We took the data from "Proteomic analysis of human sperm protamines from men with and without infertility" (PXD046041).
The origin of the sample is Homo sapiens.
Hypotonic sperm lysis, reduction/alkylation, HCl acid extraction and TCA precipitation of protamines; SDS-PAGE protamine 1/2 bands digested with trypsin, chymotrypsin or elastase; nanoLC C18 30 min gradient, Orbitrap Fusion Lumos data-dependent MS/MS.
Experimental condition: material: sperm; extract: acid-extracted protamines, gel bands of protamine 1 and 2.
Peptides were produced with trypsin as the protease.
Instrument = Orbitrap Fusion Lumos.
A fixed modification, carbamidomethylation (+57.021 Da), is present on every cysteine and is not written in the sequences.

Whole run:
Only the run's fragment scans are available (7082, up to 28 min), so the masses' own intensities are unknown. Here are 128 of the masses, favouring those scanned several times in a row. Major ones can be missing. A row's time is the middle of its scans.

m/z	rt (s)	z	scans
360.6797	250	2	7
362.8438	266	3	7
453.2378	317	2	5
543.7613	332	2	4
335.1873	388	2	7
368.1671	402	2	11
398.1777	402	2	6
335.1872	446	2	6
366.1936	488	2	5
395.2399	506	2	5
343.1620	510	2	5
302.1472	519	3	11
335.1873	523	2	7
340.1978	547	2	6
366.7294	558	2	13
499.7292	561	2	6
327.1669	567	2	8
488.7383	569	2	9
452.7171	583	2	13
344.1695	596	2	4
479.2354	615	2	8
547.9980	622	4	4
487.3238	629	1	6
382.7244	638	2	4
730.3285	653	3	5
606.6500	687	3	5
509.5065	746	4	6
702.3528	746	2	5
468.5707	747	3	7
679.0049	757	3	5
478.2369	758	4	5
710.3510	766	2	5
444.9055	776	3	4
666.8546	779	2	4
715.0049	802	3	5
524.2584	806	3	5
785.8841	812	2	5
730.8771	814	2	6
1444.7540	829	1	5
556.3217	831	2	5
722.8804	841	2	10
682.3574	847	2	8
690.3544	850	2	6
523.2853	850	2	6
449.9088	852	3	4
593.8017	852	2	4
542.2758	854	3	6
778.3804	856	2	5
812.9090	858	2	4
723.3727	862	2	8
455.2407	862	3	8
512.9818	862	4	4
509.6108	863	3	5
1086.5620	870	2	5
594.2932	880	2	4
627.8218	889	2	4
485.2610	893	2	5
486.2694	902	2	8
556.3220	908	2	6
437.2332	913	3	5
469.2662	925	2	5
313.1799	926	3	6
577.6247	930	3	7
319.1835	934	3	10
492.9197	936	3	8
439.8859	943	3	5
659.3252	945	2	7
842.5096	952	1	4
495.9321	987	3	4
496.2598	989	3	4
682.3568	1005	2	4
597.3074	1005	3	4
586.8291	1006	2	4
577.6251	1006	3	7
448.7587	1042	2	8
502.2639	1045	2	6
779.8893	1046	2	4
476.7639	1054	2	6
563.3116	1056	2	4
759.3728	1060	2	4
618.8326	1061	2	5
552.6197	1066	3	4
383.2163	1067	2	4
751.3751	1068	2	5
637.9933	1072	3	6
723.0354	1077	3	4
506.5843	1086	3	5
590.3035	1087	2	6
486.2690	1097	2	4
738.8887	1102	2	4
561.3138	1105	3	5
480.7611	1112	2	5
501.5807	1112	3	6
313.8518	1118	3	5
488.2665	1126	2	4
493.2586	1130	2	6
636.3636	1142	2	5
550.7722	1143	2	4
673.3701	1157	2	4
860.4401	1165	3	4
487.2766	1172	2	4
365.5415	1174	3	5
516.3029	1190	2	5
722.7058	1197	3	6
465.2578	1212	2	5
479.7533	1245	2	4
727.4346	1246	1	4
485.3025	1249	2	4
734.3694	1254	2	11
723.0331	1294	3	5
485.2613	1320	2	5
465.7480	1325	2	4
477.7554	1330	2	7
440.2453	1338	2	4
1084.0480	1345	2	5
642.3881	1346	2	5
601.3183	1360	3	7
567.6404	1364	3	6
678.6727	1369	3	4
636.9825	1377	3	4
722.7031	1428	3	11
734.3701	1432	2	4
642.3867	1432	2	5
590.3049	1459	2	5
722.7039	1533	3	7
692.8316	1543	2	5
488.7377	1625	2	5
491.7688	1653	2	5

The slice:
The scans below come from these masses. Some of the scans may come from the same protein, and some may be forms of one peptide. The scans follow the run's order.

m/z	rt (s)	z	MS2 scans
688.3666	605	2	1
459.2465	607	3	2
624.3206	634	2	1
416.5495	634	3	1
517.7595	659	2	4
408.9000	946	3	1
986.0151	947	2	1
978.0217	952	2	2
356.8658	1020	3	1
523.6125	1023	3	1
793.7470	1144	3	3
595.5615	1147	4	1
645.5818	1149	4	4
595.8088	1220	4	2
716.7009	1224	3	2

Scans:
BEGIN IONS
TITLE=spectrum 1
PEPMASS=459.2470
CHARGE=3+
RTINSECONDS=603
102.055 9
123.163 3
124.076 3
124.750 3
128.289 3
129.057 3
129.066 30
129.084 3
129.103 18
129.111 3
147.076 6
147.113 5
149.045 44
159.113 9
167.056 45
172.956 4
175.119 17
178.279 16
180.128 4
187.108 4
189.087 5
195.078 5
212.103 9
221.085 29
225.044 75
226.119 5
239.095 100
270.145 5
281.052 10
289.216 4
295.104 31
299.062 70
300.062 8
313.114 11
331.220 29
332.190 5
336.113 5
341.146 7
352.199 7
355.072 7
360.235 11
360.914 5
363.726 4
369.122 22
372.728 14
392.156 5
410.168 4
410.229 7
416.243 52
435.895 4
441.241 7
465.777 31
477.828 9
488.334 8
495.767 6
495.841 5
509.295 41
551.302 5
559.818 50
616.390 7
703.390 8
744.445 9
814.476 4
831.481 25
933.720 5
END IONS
Ions assigned: 102.055 -> a1 | 129.103 -> y1-H2O | 147.113 -> y1 | 341.146 -> b3-H2O | 360.235 -> y3 | 372.728 -> y7++ | 416.243 -> y8++ | 465.777 -> y9++ | 488.334 -> y4 | 509.295 -> y10++ | 551.302 -> y11-NH3++ | 559.818 -> y11++ | 616.390 -> y5 | 744.445 -> y7 | 831.481 -> y8
Leading candidate: EQTSVSGAQKGRK
Reliability: firm, 99%

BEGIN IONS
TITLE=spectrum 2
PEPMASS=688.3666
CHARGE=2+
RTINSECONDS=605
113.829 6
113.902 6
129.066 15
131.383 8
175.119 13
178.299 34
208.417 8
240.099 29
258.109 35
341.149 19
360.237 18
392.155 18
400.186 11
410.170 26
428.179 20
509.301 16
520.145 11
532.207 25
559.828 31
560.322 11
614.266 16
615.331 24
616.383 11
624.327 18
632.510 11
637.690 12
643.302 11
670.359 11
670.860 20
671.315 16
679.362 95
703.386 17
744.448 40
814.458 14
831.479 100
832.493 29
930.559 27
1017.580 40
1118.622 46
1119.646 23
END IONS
Same neutral mass as scan 1, in a different charge state and at about the same time. Shared peaks include scan 1's y3, y5, y7, y8, y10++ and y11++.
Ions assigned: 129.066 -> int(GA) | 240.099 -> b2-H2O | 258.109 -> b2 | 341.149 -> b3-H2O | 360.237 -> y3 | 428.179 -> b4-H2O | 509.301 -> y10++ | 559.828 -> y11++ | 614.266 -> b6-H2O | 615.331 -> y12-NH3++ | 616.383 -> y5 | 679.362 -> precursor-H2O++ | 744.448 -> y7 | 814.458 -> y8-NH3 | 831.479 -> y8 | 930.559 -> y9 | 1017.580 -> y10 | 1118.622 -> y11
Leading candidate: EQTSVSGAQKGRK
Reliability: firm, 99%

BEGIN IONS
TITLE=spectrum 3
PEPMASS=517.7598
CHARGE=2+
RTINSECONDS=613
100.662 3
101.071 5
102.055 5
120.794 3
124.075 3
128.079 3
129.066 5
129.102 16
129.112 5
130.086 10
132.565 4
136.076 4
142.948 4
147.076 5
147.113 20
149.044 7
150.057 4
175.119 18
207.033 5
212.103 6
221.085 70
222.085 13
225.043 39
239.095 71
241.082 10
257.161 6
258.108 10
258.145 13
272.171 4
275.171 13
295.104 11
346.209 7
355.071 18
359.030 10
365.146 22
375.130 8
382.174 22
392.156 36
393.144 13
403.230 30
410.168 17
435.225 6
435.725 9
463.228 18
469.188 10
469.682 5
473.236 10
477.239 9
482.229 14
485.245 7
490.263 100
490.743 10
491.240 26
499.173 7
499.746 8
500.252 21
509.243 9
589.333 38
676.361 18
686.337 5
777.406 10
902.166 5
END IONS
Against scan 2, this peptide measures about 341.21 Da lighter. The peaks in common include that scan's b2. Shifted by that mass: that scan's y5 to 275.171 (y2 here), y7 to 403.230 (y4 here), y8 to 490.263 (y5 here), y9 to 589.333 (y6 here), y10 to 676.361 (y7 here).
Ions assigned: 101.071 -> imm(Q) | 102.055 -> a1 | 129.102 -> y1-H2O | 130.086 -> y1-NH3 | 147.113 -> y1 | 241.082 -> b2-NH3 | 257.161 -> y2-H2O | 258.108 -> b2 | 258.145 -> y2-NH3 | 275.171 -> y2 | 346.209 -> y3 | 403.230 -> y4 | 473.236 -> y5-NH3 | 490.263 -> y5 | 509.243 -> precursor-NH3++ | 589.333 -> y6 | 676.361 -> y7 | 777.406 -> y8
Leading candidate: EQTSVSGAQK
Reliability: firm, 99%

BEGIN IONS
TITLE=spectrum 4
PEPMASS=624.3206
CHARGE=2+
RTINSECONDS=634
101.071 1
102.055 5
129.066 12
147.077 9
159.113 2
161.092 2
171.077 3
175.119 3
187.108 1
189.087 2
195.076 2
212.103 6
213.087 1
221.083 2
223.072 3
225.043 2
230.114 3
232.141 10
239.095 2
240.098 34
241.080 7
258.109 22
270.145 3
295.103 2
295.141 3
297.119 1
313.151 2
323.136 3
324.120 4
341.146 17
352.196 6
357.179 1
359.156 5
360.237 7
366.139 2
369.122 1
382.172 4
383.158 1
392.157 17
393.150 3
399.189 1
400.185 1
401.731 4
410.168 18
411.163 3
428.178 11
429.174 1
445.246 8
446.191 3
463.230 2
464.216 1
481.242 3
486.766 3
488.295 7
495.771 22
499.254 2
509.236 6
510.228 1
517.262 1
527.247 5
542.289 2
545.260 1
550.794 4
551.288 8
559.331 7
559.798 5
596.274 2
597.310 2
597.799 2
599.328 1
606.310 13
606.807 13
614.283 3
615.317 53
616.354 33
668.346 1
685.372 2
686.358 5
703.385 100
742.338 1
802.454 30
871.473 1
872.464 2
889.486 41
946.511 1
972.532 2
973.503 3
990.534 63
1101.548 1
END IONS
Compared with scan 2, this peptide measures about 128.09 Da lighter. Shared peaks include scan 2's b2. Shifted by that mass: scan 2's y3 to 232.141 (y2 here), y5 to 488.295 (y4 here), y7 to 616.354 (y6 here), y8 to 703.385 (y7 here), y9 to 802.454 (y8 here).
Ions assigned: 101.071 -> imm(Q) | 102.055 -> a1 | 129.066 -> int(GA) | 159.113 -> int(SV-CO) | 161.092 -> int(TS-CO) | 171.077 -> int(TS-H2O) | 175.119 -> y1 | 187.108 -> int(SV) | 189.087 -> int(TS) | 230.114 -> a2 | 232.141 -> y2 | 240.098 -> b2-H2O | 241.080 -> b2-NH3 | 258.109 -> b2 | 341.146 -> b3-H2O | 352.196 -> y7++ | 359.156 -> b3 | 360.237 -> y3 | 401.731 -> y8++ | 428.178 -> b4-H2O | 445.246 -> y9++ | 446.191 -> b4 | 486.766 -> y10-H2O++ | 488.295 -> y4 | 495.771 -> y10++ | 517.262 -> a5 | 527.247 -> b5-H2O | 545.260 -> b5 | 550.794 -> y11-H2O++ | 551.288 -> y11-NH3++ | 559.331 -> y5 | 559.798 -> y11++ | 599.328 -> y6-NH3 | 614.283 -> b6-H2O | 615.317 -> precursor-H2O++ | 616.354 -> y6 | 685.372 -> y7-H2O | 686.358 -> y7-NH3 | 703.385 -> y7 | 742.338 -> b8-H2O | 802.454 -> y8 | 871.473 -> y9-H2O | 872.464 -> y9-NH3 | 889.486 -> y9 | 972.532 -> y10-H2O | 973.503 -> y10-NH3 | 990.534 -> y10
Leading candidate: EQTSVSGAQKGR
Reliability: firm, 99%

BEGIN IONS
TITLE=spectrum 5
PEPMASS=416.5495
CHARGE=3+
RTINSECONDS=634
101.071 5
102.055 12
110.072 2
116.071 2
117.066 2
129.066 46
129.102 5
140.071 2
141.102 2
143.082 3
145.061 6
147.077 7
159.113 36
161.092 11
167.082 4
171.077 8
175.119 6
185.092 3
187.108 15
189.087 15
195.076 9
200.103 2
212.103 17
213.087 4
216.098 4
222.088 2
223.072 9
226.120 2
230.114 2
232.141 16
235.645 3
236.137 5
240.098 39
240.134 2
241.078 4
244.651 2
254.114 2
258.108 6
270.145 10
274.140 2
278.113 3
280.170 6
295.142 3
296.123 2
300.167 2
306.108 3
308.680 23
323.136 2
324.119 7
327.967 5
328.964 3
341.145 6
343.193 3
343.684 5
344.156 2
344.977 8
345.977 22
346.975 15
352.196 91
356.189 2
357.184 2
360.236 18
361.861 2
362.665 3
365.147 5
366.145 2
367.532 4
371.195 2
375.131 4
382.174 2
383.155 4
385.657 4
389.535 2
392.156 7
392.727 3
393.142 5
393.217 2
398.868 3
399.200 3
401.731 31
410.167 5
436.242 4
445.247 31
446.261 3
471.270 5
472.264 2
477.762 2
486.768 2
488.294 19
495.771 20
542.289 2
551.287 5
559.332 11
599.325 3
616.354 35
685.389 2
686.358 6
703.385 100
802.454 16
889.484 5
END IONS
Same neutral mass as scan 4, at another charge and at about the same time. The peaks in common include scan 4's y6, y7, y7++, y8, y8++, y9, y9++ and y10++.
Ions assigned: 101.071 -> imm(Q) | 102.055 -> a1 | 117.066 -> int(SG-CO) | 129.066 -> int(GA) | 145.061 -> int(SG) | 159.113 -> int(SV-CO) | 161.092 -> int(TS-CO) | 171.077 -> int(TS-H2O) | 175.119 -> y1 | 187.108 -> int(SV) | 189.087 -> int(TS) | 200.103 -> int(AQ) | 216.098 -> int(SGA) | 230.114 -> a2 | 232.141 -> y2 | 236.137 -> y4-NH3++ | 240.098 -> b2-H2O | 244.651 -> y4++ | 258.108 -> b2 | 274.140 -> int(SVS) | 280.170 -> y5++ | 300.167 -> y6-NH3++ | 308.680 -> y6++ | 341.145 -> b3-H2O | 343.193 -> y7-H2O++ | 343.684 -> y7-NH3++ | 344.156 -> int(SGAQ) | 352.196 -> y7++ | 360.236 -> y3 | 392.727 -> y8-H2O++ | 393.217 -> y8-NH3++ | 401.731 -> y8++ | 436.242 -> y9-H2O++ | 445.247 -> y9++ | 471.270 -> y4-NH3 | 486.768 -> y10-H2O++ | 488.294 -> y4 | 495.771 -> y10++ | 551.287 -> y11-NH3++ | 559.332 -> y5 | 599.325 -> y6-NH3 | 616.354 -> y6 | 686.358 -> y7-NH3 | 703.385 -> y7 | 802.454 -> y8 | 889.484 -> y9
Leading candidate: EQTSVSGAQKGR
Reliability: firm, 99%

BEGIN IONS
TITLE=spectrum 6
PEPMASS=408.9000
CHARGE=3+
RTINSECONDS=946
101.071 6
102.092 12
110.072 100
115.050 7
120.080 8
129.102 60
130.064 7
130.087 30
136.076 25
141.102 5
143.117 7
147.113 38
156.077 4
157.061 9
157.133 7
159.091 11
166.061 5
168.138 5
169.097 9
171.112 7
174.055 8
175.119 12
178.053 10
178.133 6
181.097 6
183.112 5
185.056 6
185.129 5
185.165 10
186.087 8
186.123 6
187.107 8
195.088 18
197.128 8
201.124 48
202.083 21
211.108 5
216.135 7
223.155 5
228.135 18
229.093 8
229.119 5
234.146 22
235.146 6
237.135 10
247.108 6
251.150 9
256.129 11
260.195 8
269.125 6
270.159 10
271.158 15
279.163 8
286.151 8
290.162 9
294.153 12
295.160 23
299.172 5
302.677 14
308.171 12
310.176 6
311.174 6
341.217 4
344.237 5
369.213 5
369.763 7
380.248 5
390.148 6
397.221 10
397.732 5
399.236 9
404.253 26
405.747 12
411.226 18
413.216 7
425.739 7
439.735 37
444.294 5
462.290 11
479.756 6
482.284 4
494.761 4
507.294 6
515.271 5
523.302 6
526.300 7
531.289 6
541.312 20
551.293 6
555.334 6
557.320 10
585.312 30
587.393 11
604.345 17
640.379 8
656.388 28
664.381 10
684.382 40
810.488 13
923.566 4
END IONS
Ions assigned: 110.072 -> imm(H) | 129.102 -> y1-H2O | 130.087 -> y1-NH3 | 147.113 -> y1 | 159.091 -> imm(W) | 216.135 -> y2-H2O | 234.146 -> y2 | 269.125 -> b2-NH3 | 271.158 -> y5++ | 286.151 -> b2 | 308.171 -> int(HGL) | 399.236 -> b3 | 404.253 -> y4 | 411.226 -> b6++ | 439.735 -> b7++ | 523.302 -> y5-H2O | 541.312 -> y5 | 557.320 -> a4 | 585.312 -> b4 | 640.379 -> y6 | 656.388 -> a5 | 684.382 -> b5
Leading candidate: ERLWVHGLSK
Reliability: firm, 99%

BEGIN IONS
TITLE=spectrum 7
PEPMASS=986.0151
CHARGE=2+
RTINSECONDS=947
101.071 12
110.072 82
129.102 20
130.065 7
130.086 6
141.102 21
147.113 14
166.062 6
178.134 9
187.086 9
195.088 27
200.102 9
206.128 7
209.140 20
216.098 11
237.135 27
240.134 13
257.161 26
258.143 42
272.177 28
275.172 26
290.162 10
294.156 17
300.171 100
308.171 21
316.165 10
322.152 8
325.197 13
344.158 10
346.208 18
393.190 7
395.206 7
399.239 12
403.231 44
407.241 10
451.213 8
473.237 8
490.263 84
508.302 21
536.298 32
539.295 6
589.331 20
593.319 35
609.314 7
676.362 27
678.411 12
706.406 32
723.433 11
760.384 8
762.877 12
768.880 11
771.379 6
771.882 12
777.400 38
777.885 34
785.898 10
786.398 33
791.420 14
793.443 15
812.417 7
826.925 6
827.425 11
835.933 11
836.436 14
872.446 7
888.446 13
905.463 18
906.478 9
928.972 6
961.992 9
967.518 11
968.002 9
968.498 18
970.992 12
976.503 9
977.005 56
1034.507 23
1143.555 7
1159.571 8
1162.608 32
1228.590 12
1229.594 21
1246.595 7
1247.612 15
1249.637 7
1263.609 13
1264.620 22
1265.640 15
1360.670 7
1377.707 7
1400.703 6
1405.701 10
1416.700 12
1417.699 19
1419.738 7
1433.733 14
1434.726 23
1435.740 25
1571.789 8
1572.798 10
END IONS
Ions assigned: none made
Leading candidate: no confident match

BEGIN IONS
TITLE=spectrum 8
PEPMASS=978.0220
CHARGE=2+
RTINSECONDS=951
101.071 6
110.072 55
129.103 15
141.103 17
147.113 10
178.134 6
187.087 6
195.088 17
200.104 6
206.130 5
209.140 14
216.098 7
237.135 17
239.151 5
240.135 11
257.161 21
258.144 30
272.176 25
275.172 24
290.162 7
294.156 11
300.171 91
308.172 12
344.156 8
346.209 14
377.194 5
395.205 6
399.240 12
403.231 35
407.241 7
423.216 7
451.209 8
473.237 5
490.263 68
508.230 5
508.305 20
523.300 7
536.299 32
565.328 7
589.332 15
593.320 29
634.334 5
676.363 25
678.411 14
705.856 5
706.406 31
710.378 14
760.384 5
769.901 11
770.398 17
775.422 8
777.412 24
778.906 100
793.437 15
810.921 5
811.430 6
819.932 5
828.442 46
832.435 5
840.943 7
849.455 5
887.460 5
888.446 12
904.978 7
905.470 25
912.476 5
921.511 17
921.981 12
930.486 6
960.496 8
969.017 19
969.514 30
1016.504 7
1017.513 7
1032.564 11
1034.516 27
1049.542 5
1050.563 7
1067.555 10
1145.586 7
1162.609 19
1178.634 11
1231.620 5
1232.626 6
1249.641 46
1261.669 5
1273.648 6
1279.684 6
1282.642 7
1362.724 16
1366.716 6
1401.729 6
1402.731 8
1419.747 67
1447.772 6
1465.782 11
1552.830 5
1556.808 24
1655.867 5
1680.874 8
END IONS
Against scan 3, this peptide measures about 920.52 Da heavier. Recurring here: scan 3's y1, y2, y3, y4, y5, y6, y7 and y8. Shifted by that mass: scan 3's b2 to 1178.634 (b10 here).
Ions assigned: 101.071 -> imm(Q) | 110.072 -> imm(H) | 129.103 -> y1-H2O | 147.113 -> y1 | 195.088 -> int(HG) | 200.104 -> int(AQ) | 209.140 -> int(VH-CO) | 216.098 -> int(SGA) | 237.135 -> int(VH) | 257.161 -> y2-H2O | 258.144 -> y2-NH3 | 272.176 -> a2 | 275.172 -> y2 | 294.156 -> int(VHG) | 300.171 -> b2 | 308.172 -> int(HGL) | 344.156 -> int(SGAQ) | 346.209 -> y3 | 395.205 -> int(HGLS) | 399.240 -> b3 | 403.231 -> y4 | 407.241 -> int(VHGL) | 423.216 -> int(WVH) | 473.237 -> y5-NH3 | 490.263 -> y5 | 508.305 -> a4 | 536.299 -> b4 | 565.328 -> a5 | 589.332 -> y6 | 593.320 -> b5 | 676.363 -> y7 | 678.411 -> a6 | 706.406 -> b6 | 710.378 -> y14++ | 760.384 -> y8-NH3 | 769.901 -> y15-H2O++ | 770.398 -> y15-NH3++ | 775.422 -> b7-H2O | 777.412 -> y8 | 778.906 -> y15++ | 793.437 -> b7 | 819.932 -> y16-NH3++ | 828.442 -> y16++ | 832.435 -> b16-NH3++ | 840.943 -> b16++ | 887.460 -> y9-H2O | 888.446 -> y9-NH3 | 904.978 -> b17++ | 905.470 -> y9 | 912.476 -> y17-H2O++ | 969.017 -> precursor-H2O++ | 969.514 -> precursor-NH3++ | 1016.504 -> y10-H2O | 1017.513 -> y10-H2O isotope | 1032.564 -> b9-H2O | 1034.516 -> y10 | 1145.586 -> y11-NH3 | 1162.609 -> y11 | 1178.634 -> b10 | 1231.620 -> y12-H2O | 1232.626 -> y12-H2O isotope | 1249.641 -> y12 | 1261.669 -> b11-H2O | 1279.684 -> b11 | 1362.724 -> y13 | 1366.716 -> b12 | 1401.729 -> y14-H2O | 1402.731 -> y14-NH3 | 1419.747 -> y14 | 1447.772 -> b13-H2O | 1465.782 -> b13 | 1556.808 -> y15 | 1655.867 -> y16 | 1680.874 -> b16
Leading candidate: LWVHGLSKEQTSVSGAQK
Reliability: firm, 99%

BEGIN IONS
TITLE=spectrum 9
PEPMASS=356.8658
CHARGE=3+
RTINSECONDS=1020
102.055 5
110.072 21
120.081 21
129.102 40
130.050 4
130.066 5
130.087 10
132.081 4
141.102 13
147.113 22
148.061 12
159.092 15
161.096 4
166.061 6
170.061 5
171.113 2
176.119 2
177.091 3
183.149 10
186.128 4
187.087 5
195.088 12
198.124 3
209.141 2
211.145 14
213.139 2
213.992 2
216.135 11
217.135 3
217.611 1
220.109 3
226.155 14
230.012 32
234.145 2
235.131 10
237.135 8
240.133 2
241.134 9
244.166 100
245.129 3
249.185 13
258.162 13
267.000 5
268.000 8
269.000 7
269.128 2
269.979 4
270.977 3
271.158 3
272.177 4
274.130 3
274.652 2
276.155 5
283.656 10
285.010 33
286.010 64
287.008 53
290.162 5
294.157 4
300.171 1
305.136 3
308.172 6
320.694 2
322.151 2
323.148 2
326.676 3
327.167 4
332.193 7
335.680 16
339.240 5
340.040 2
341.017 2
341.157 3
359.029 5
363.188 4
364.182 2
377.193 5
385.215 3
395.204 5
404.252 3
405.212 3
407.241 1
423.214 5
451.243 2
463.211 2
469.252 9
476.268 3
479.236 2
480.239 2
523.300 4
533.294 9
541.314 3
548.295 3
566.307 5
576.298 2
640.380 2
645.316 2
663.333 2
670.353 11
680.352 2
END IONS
Relative to scan 8, the neutral mass is about 886.45 Da lighter. The peaks in common include that scan's b2. Shifted by that mass: scan 8's y10 to 148.061 (y1 here), y11 to 276.155 (y2 here), y12 to 363.188 (y3 here), y13 to 476.268 (y4 here), y14 to 533.294 (y5 here).
Ions assigned: 102.055 -> imm(E) | 110.072 -> imm(H) | 130.050 -> y1-H2O | 130.066 -> y2-NH3++ | 148.061 -> y1 | 159.092 -> imm(W) | 272.177 -> a2 | 276.155 -> y2 | 300.171 -> b2 | 326.676 -> y6-H2O++ | 327.167 -> y6-NH3++ | 335.680 -> y6++ | 363.188 -> y3 | 385.215 -> y7++ | 469.252 -> y8-H2O++ | 476.268 -> y4 | 533.294 -> y5 | 670.353 -> y6
Leading candidate: LWVHGLSKE
Reliability: good, 95%

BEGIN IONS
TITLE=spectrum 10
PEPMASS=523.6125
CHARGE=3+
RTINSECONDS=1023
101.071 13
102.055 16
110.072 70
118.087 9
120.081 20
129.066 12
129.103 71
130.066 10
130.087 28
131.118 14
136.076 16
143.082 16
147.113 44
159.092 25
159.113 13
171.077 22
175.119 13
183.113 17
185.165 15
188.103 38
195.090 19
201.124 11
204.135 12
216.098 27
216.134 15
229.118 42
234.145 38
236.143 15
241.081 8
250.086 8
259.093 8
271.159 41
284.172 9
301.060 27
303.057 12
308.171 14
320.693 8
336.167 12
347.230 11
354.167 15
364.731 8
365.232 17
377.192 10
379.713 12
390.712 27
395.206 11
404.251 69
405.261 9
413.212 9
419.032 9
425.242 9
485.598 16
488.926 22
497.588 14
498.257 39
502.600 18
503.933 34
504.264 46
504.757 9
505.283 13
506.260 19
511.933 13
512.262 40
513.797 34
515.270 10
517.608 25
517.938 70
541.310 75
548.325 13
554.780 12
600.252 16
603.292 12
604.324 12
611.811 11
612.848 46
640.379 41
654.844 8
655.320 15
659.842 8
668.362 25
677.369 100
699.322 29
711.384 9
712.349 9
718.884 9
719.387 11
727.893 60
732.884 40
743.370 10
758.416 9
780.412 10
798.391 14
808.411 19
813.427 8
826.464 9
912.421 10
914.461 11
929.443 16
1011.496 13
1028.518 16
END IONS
Compared with scan 6, the neutral mass is about 344.14 Da heavier. Shared peaks include that scan's y1, y2, y4, y5, y5++ and y6. Moved by the same mass: scan 6's b3 to 743.370 (b6 here), b4 to 929.443 (b7 here), b5 to 1028.518 (b8 here).
Ions assigned: 102.055 -> imm(E) | 110.072 -> imm(H) | 129.103 -> y1-H2O | 130.087 -> y1-NH3 | 147.113 -> y1 | 159.092 -> imm(W) | 183.113 -> int(LS-H2O) | 188.103 -> a2 | 195.090 -> int(HG) | 201.124 -> int(LS) | 216.098 -> b2 | 216.134 -> y2-H2O | 234.145 -> y2 | 241.081 -> int(EE-H2O) | 259.093 -> int(EE) | 271.159 -> y5++ | 308.171 -> int(HGL) | 320.693 -> y6++ | 347.230 -> y3 | 395.206 -> int(HGLS) | 404.251 -> y4 | 485.598 -> y12+++ | 517.608 -> precursor-H2O+++ | 517.938 -> precursor-NH3+++ | 541.310 -> y5 | 548.325 -> y9++ | 603.292 -> b10-NH3++ | 612.848 -> y10++ | 640.379 -> y6 | 668.362 -> y11-H2O++ | 677.369 -> y11++ | 718.884 -> y12-H2O++ | 719.387 -> y12-H2O++ isotope | 727.893 -> y12++ | 743.370 -> b6 | 826.464 -> y7 | 912.421 -> b7-NH3 | 929.443 -> b7 | 1011.496 -> b8-NH3 | 1028.518 -> b8
Leading candidate: NTEERLWVHGLSK
Reliability: firm, 99%

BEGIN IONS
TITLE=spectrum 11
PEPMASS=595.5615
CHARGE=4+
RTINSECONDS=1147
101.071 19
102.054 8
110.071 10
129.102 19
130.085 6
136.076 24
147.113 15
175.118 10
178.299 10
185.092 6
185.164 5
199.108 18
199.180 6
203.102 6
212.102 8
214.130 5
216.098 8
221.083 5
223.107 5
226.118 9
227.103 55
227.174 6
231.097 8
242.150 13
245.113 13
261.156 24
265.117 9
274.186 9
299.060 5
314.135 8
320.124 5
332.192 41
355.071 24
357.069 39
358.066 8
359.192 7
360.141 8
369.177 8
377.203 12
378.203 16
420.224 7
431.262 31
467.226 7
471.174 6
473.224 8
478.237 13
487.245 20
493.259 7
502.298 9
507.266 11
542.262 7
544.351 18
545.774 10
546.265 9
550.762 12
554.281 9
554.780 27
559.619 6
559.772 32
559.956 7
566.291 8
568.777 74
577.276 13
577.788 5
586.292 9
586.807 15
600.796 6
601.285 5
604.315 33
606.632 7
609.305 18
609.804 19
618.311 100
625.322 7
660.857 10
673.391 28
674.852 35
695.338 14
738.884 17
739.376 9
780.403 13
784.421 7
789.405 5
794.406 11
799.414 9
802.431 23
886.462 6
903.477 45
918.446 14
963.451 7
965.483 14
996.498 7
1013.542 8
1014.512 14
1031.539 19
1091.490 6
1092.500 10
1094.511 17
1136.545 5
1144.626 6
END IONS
Ions assigned: 101.071 -> imm(Q) | 102.054 -> imm(E) | 129.102 -> y1-H2O | 130.085 -> y1-NH3 | 136.076 -> imm(Y) | 147.113 -> y1 | 203.102 -> int(TE-CO) | 214.130 -> b2 | 216.098 -> int(SQ) | 231.097 -> int(TE) | 242.150 -> int(LQ) | 261.156 -> y2 | 332.192 -> y3 | 360.141 -> int(TEE) | 431.262 -> y4 | 473.224 -> int(TEEL) | 478.237 -> b10-H2O++ | 487.245 -> b10++ | 507.266 -> y9-H2O++ | 544.351 -> y5 | 559.772 -> b11-H2O++ | 568.777 -> b11++ | 609.305 -> b12-H2O++ | 609.804 -> b12-NH3++ | 618.311 -> b12++ | 673.391 -> y6 | 674.852 -> b13++ | 738.884 -> b14++ | 780.403 -> b15-H2O++ | 784.421 -> y7-H2O | 789.405 -> b15++ | 799.414 -> b8 | 802.431 -> y7 | 903.477 -> y8 | 918.446 -> b17++ | 1014.512 -> y9-NH3 | 1031.539 -> y9 | 1136.545 -> b11 | 1144.626 -> y10
Leading candidate: GRKQGGSQSSYVLQTEELVANK
Reliability: firm, 99%

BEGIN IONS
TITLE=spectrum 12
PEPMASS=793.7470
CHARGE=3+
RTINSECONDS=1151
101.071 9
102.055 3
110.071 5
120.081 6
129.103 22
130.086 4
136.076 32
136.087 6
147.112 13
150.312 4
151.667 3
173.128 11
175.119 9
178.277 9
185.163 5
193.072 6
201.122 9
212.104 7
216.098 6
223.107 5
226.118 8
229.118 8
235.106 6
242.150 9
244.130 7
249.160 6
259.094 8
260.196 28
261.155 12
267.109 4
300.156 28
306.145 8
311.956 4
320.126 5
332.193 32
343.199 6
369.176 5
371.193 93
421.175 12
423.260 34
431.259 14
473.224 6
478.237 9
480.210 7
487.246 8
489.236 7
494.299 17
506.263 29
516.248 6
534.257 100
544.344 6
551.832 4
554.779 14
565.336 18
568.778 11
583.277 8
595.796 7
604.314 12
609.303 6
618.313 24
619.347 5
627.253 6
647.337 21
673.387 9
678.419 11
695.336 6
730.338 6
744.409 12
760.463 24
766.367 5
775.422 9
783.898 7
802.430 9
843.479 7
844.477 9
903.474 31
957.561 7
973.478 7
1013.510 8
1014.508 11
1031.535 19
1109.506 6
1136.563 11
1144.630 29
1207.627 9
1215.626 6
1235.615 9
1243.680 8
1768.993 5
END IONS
The same neutral mass as scan 11, in a different charge state and at about the same time. The peaks in common include that scan's y3, y4, y5, y6, y7, y8, y9 and y10.
Ions assigned: 101.071 -> imm(Q) | 102.055 -> imm(E) | 129.103 -> y1-H2O | 130.086 -> y1-NH3 | 136.076 -> imm(Y) | 147.112 -> y1 | 244.130 -> y2-NH3 | 261.155 -> y2 | 332.193 -> y3 | 343.199 -> int(LQT) | 431.259 -> y4 | 473.224 -> int(TEEL) | 478.237 -> b10-H2O++ | 487.246 -> b10++ | 544.344 -> y5 | 568.778 -> b11++ | 609.303 -> b12-H2O++ | 618.313 -> b12++ | 673.387 -> y6 | 802.430 -> y7 | 903.474 -> y8 | 973.478 -> b10 | 1013.510 -> y9-H2O | 1014.508 -> y9-NH3 | 1031.535 -> y9 | 1136.563 -> b11 | 1144.630 -> y10 | 1235.615 -> b12 | 1243.680 -> y11
Leading candidate: GRKQGGSQSSYVLQTEELVANK
Reliability: firm, 99%

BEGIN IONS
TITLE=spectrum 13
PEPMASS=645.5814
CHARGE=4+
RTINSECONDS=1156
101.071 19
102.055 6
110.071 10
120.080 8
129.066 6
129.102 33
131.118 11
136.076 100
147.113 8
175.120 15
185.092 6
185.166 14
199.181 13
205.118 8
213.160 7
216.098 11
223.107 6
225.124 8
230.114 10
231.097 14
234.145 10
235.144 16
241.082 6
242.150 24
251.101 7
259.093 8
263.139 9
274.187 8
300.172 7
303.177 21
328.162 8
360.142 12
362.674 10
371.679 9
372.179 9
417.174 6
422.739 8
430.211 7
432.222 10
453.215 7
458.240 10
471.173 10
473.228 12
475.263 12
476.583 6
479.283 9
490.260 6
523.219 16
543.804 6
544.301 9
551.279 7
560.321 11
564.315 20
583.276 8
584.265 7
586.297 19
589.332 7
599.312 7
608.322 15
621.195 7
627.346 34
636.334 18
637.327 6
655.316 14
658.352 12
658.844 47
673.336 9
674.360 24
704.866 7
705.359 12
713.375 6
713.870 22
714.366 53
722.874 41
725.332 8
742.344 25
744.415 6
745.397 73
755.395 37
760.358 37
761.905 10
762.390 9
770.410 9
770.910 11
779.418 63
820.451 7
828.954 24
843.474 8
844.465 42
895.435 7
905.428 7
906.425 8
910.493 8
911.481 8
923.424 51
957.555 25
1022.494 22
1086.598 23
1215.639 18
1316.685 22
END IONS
Ions assigned: 101.071 -> imm(Q) | 102.055 -> imm(E) | 120.080 -> b2-H2O++ | 136.076 -> imm(Y) | 175.120 -> y1 | 185.166 -> int(VL-CO) | 213.160 -> int(VL) | 216.098 -> int(SQ) | 223.107 -> int(SY-CO) | 230.114 -> int(QT) | 231.097 -> int(TE) | 235.144 -> int(YV-CO) | 241.082 -> int(EE-H2O) | 242.150 -> int(LQ) | 251.101 -> int(SY) | 259.093 -> int(EE) | 263.139 -> int(YV) | 303.177 -> y2 | 328.162 -> b7-H2O++ | 360.142 -> int(TEE) | 371.679 -> b8-H2O++ | 372.179 -> int(EEL) | 422.739 -> y7++ | 432.222 -> y3 | 453.215 -> b9-H2O++ | 458.240 -> b5 | 473.228 -> int(TEEL) | 479.283 -> y8++ | 543.804 -> y9++ | 560.321 -> y4 | 586.297 -> b6 | 599.312 -> y10-H2O++ | 608.322 -> y10++ | 636.334 -> y16+++ | 655.316 -> b7-H2O | 658.844 -> y11++ | 673.336 -> b7 | 674.360 -> y5 | 713.870 -> y12-H2O++ | 714.366 -> y12-NH3++ | 722.874 -> y12++ | 742.344 -> b8-H2O | 745.397 -> y6 | 760.358 -> b8 | 770.410 -> y13-H2O++ | 770.910 -> y13-NH3++ | 779.418 -> y13++ | 820.451 -> y14-NH3++ | 828.954 -> y14++ | 844.465 -> y7 | 895.435 -> a9 | 905.428 -> b9-H2O | 906.425 -> b9-H2O isotope | 910.493 -> y15++ | 923.424 -> b9 | 957.555 -> y8 | 1022.494 -> b10 | 1086.598 -> y9 | 1215.639 -> y10 | 1316.685 -> y11
Leading candidate: KQGGSQSSYVLQTEELVANKQ[+0.9840]QR
Reliability: good, 90%
Close rivals: KQGGSQSSYVLQTEELVANKQQ[+0.9840]R - speculative, 10%
The site of the modification is ambiguous.

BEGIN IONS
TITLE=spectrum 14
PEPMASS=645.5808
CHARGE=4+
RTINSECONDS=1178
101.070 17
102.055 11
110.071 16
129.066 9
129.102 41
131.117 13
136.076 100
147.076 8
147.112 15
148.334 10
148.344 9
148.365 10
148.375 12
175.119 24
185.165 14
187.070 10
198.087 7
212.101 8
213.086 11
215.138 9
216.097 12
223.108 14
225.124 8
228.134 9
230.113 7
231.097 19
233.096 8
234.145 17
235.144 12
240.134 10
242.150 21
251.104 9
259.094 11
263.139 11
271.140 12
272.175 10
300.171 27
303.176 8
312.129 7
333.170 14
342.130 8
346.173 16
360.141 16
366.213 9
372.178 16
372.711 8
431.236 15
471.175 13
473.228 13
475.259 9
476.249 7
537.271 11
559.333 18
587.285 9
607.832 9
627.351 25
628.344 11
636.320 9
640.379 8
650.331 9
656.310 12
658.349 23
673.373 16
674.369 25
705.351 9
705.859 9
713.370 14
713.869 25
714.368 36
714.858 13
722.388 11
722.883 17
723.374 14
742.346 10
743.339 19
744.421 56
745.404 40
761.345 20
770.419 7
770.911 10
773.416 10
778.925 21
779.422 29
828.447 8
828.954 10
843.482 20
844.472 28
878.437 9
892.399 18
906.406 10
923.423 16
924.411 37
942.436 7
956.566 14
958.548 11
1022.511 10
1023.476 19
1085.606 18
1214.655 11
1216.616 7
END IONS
Ions assigned: 101.070 -> imm(Q) | 102.055 -> imm(E) | 136.076 -> imm(Y) | 175.119 -> y1 | 240.134 -> b2-NH3 | 303.176 -> y2 | 342.130 -> int(TEE-H2O) | 360.141 -> int(TEE) | 372.178 -> int(EEL) | 372.711 -> y6++ | 431.236 -> y3 | 473.228 -> int(TEEL) | 559.333 -> y4 | 587.285 -> b6 | 607.832 -> y10++ | 656.310 -> b7-H2O | 658.349 -> y11++ | 673.373 -> y5 | 713.370 -> y12-H2O++ | 713.869 -> y12-NH3++ | 714.368 -> y12-NH3++ isotope | 722.388 -> y12++ | 722.883 -> y12++ isotope | 743.339 -> b8-H2O | 744.421 -> y6 | 761.345 -> b8 | 770.419 -> y13-NH3++ | 778.925 -> y13++ | 779.422 -> y13++ isotope | 828.447 -> y14++ | 828.954 -> y14++ isotope | 843.482 -> y7 | 906.406 -> b9-H2O | 924.411 -> b9 | 956.566 -> y8 | 1023.476 -> b10 | 1085.606 -> y9 | 1214.655 -> y10
Leading candidate: KQGGSQ[+0.9840]SSYVLQTEELVANKQQR
Reliability: tentative, 50%
Close rivals: KQ[+0.9840]GGSQSSYVLQTEELVANKQQR - tentative, 40%
The site of the modification is ambiguous.

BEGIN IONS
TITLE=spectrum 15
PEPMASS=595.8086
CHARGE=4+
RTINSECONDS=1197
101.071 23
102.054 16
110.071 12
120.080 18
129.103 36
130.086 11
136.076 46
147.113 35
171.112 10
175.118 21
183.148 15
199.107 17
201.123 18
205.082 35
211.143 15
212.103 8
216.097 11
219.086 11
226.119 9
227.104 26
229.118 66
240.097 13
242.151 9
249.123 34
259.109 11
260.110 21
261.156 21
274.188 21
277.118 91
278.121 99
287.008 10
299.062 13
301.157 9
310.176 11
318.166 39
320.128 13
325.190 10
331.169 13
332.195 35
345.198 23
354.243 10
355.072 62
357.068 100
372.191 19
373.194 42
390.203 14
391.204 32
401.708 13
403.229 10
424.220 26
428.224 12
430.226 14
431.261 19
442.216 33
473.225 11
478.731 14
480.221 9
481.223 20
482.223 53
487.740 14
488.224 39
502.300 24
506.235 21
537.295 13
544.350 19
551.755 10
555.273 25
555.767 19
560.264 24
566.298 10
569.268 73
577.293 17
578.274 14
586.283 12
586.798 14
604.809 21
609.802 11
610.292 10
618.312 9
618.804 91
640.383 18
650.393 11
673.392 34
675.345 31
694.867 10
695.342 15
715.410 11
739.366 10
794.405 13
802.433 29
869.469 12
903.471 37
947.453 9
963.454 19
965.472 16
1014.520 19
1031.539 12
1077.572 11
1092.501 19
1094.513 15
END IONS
Ions assigned: 101.071 -> imm(Q) | 102.054 -> imm(E) | 129.103 -> y1-H2O | 130.086 -> y1-NH3 | 136.076 -> imm(Y) | 147.113 -> y1 | 261.156 -> y2 | 332.195 -> y3 | 372.191 -> int(KQ[+0.9840]GG) | 431.261 -> y4 | 473.225 -> int(TEEL) | 478.731 -> b10-H2O++ | 487.740 -> b10++ | 544.350 -> y5 | 560.264 -> b11-H2O++ | 569.268 -> b11++ | 609.802 -> b12-H2O++ | 610.292 -> b12-NH3++ | 618.804 -> b12++ | 673.392 -> y6 | 675.345 -> b13++ | 694.867 -> y12-H2O++ | 739.366 -> b14++ | 802.433 -> y7 | 903.471 -> y8 | 1014.520 -> y9-NH3 | 1031.539 -> y9
Leading candidate: GRKQ[+0.9840]GGSQSSYVLQTEELVANK
Reliability: tentative, 50%
Close rivals: GRKQGGSQ[+0.9840]SSYVLQTEELVANK - tentative, 45%
The site of the modification is ambiguous.

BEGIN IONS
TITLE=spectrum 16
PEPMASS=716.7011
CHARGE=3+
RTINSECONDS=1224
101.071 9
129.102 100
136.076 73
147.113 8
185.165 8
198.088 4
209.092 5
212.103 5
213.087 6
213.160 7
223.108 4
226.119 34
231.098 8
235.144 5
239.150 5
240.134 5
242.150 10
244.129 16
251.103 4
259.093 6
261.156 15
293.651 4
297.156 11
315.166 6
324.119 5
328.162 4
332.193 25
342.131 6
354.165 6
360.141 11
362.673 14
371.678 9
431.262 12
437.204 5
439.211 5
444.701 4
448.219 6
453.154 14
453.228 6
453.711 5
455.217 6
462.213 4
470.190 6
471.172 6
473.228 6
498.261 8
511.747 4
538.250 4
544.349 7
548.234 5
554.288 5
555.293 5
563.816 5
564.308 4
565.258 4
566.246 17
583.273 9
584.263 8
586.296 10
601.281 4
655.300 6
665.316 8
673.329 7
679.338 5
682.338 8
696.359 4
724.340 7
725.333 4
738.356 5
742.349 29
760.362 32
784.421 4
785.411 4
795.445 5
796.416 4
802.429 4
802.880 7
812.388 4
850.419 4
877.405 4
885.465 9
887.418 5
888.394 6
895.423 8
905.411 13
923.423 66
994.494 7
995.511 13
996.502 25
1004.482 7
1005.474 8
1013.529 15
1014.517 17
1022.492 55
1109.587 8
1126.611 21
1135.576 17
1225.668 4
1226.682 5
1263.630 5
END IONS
Against scan 11, this peptide measures about 231.14 Da lighter. Shared peaks include scan 11's y1, y2, y3, y4, y5 and y7. Shifted by that mass, divided by the ion's charge: that scan's b17++ to 802.880 (b15++ here).
Ions assigned: 101.071 -> imm(Q) | 129.102 -> y1-H2O | 136.076 -> imm(Y) | 147.113 -> y1 | 185.165 -> int(VL-CO) | 212.103 -> int(QT[-18.0106]) | 213.087 -> int(T[-18.0106]E) | 213.160 -> int(VL) | 223.108 -> int(SY-CO) | 231.098 -> int(EE-CO) | 239.150 -> b2-H2O | 240.134 -> b2-NH3 | 242.150 -> int(LQ) | 244.129 -> y2-NH3 | 251.103 -> int(SY) | 259.093 -> int(EE) | 261.156 -> y2 | 293.651 -> b6++ | 297.156 -> b3-NH3 | 315.166 -> y3-NH3 | 324.119 -> int(T[-18.0106]EE-H2O) | 328.162 -> b7-H2O++ | 332.193 -> y3 | 342.131 -> int(T[-18.0106]EE) | 371.678 -> b8-H2O++ | 431.262 -> y4 | 437.204 -> int(SSYV) | 455.217 -> int(T[-18.0106]EEL) | 462.213 -> b9++ | 470.190 -> int(QT[-18.0106]EE) | 498.261 -> y9-H2O++ | 511.747 -> b10++ | 544.349 -> y5 | 555.293 -> y10-NH3++ | 563.816 -> y10++ | 586.296 -> b6 | 665.316 -> b13-NH3++ | 673.329 -> b7 | 738.356 -> b14++ | 742.349 -> b8-H2O | 760.362 -> b8 | 784.421 -> y7-H2O | 785.411 -> y7-NH3 | 802.429 -> y7 | 802.880 -> b15++ | 850.419 -> b16-H2O++ | 885.465 -> y8 | 895.423 -> a9 | 905.411 -> b9-H2O | 923.423 -> b9 | 994.494 -> a10 | 995.511 -> y9-H2O | 996.502 -> y9-NH3 | 1004.482 -> b10-H2O | 1005.474 -> b10-NH3 | 1013.529 -> y9 | 1022.492 -> b10 | 1109.587 -> y10-NH3 | 1126.611 -> y10 | 1135.576 -> b11 | 1225.668 -> y11 | 1226.682 -> y11 isotope | 1263.630 -> b12
Leading candidate: KQGGSQSSYVLQT[-18.0106]EELVANK
Reliability: good, 90%

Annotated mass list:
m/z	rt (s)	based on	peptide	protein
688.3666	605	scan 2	EQTSVSGAQKGRK	SEMG1
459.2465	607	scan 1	EQTSVSGAQKGRK	SEMG1
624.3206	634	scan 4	EQTSVSGAQKGR	SEMG1
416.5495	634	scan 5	EQTSVSGAQKGR	SEMG1
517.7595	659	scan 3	EQTSVSGAQK	SEMG1
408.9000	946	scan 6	ERLWVHGLSK	SEMG1
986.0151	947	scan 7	unknown	-
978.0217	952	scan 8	LWVHGLSKEQTSVSGAQK	SEMG1
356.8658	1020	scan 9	LWVHGLSKE	SEMG1 (or a close relative)
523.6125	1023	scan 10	NTEERLWVHGLSK	SEMG1
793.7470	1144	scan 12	GRKQGGSQSSYVLQTEELVANK	SEMG1
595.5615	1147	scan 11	GRKQGGSQSSYVLQTEELVANK	SEMG1
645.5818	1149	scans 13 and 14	KQGGSQSSYVLQTEELVANKQ[+0.9840]QR (site uncertain)	SEMG1
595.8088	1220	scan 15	GRKQ[+0.9840]GGSQSSYVLQTEELVANK (site uncertain)	SEMG1
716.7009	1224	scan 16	KQGGSQSSYVLQT[-18.0106]EELVANK	SEMG1

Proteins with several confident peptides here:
- Scans 1, 2, 3, 4, 5, 6, 8, 9, 10, 11, 12, 13, 14, 15 and 16: 10 peptides of Semenogelin-1 (SEMG1, P04279). These scans cover residues 161-208 of its 462 residues. 1 of the peptides could also come from a close relative.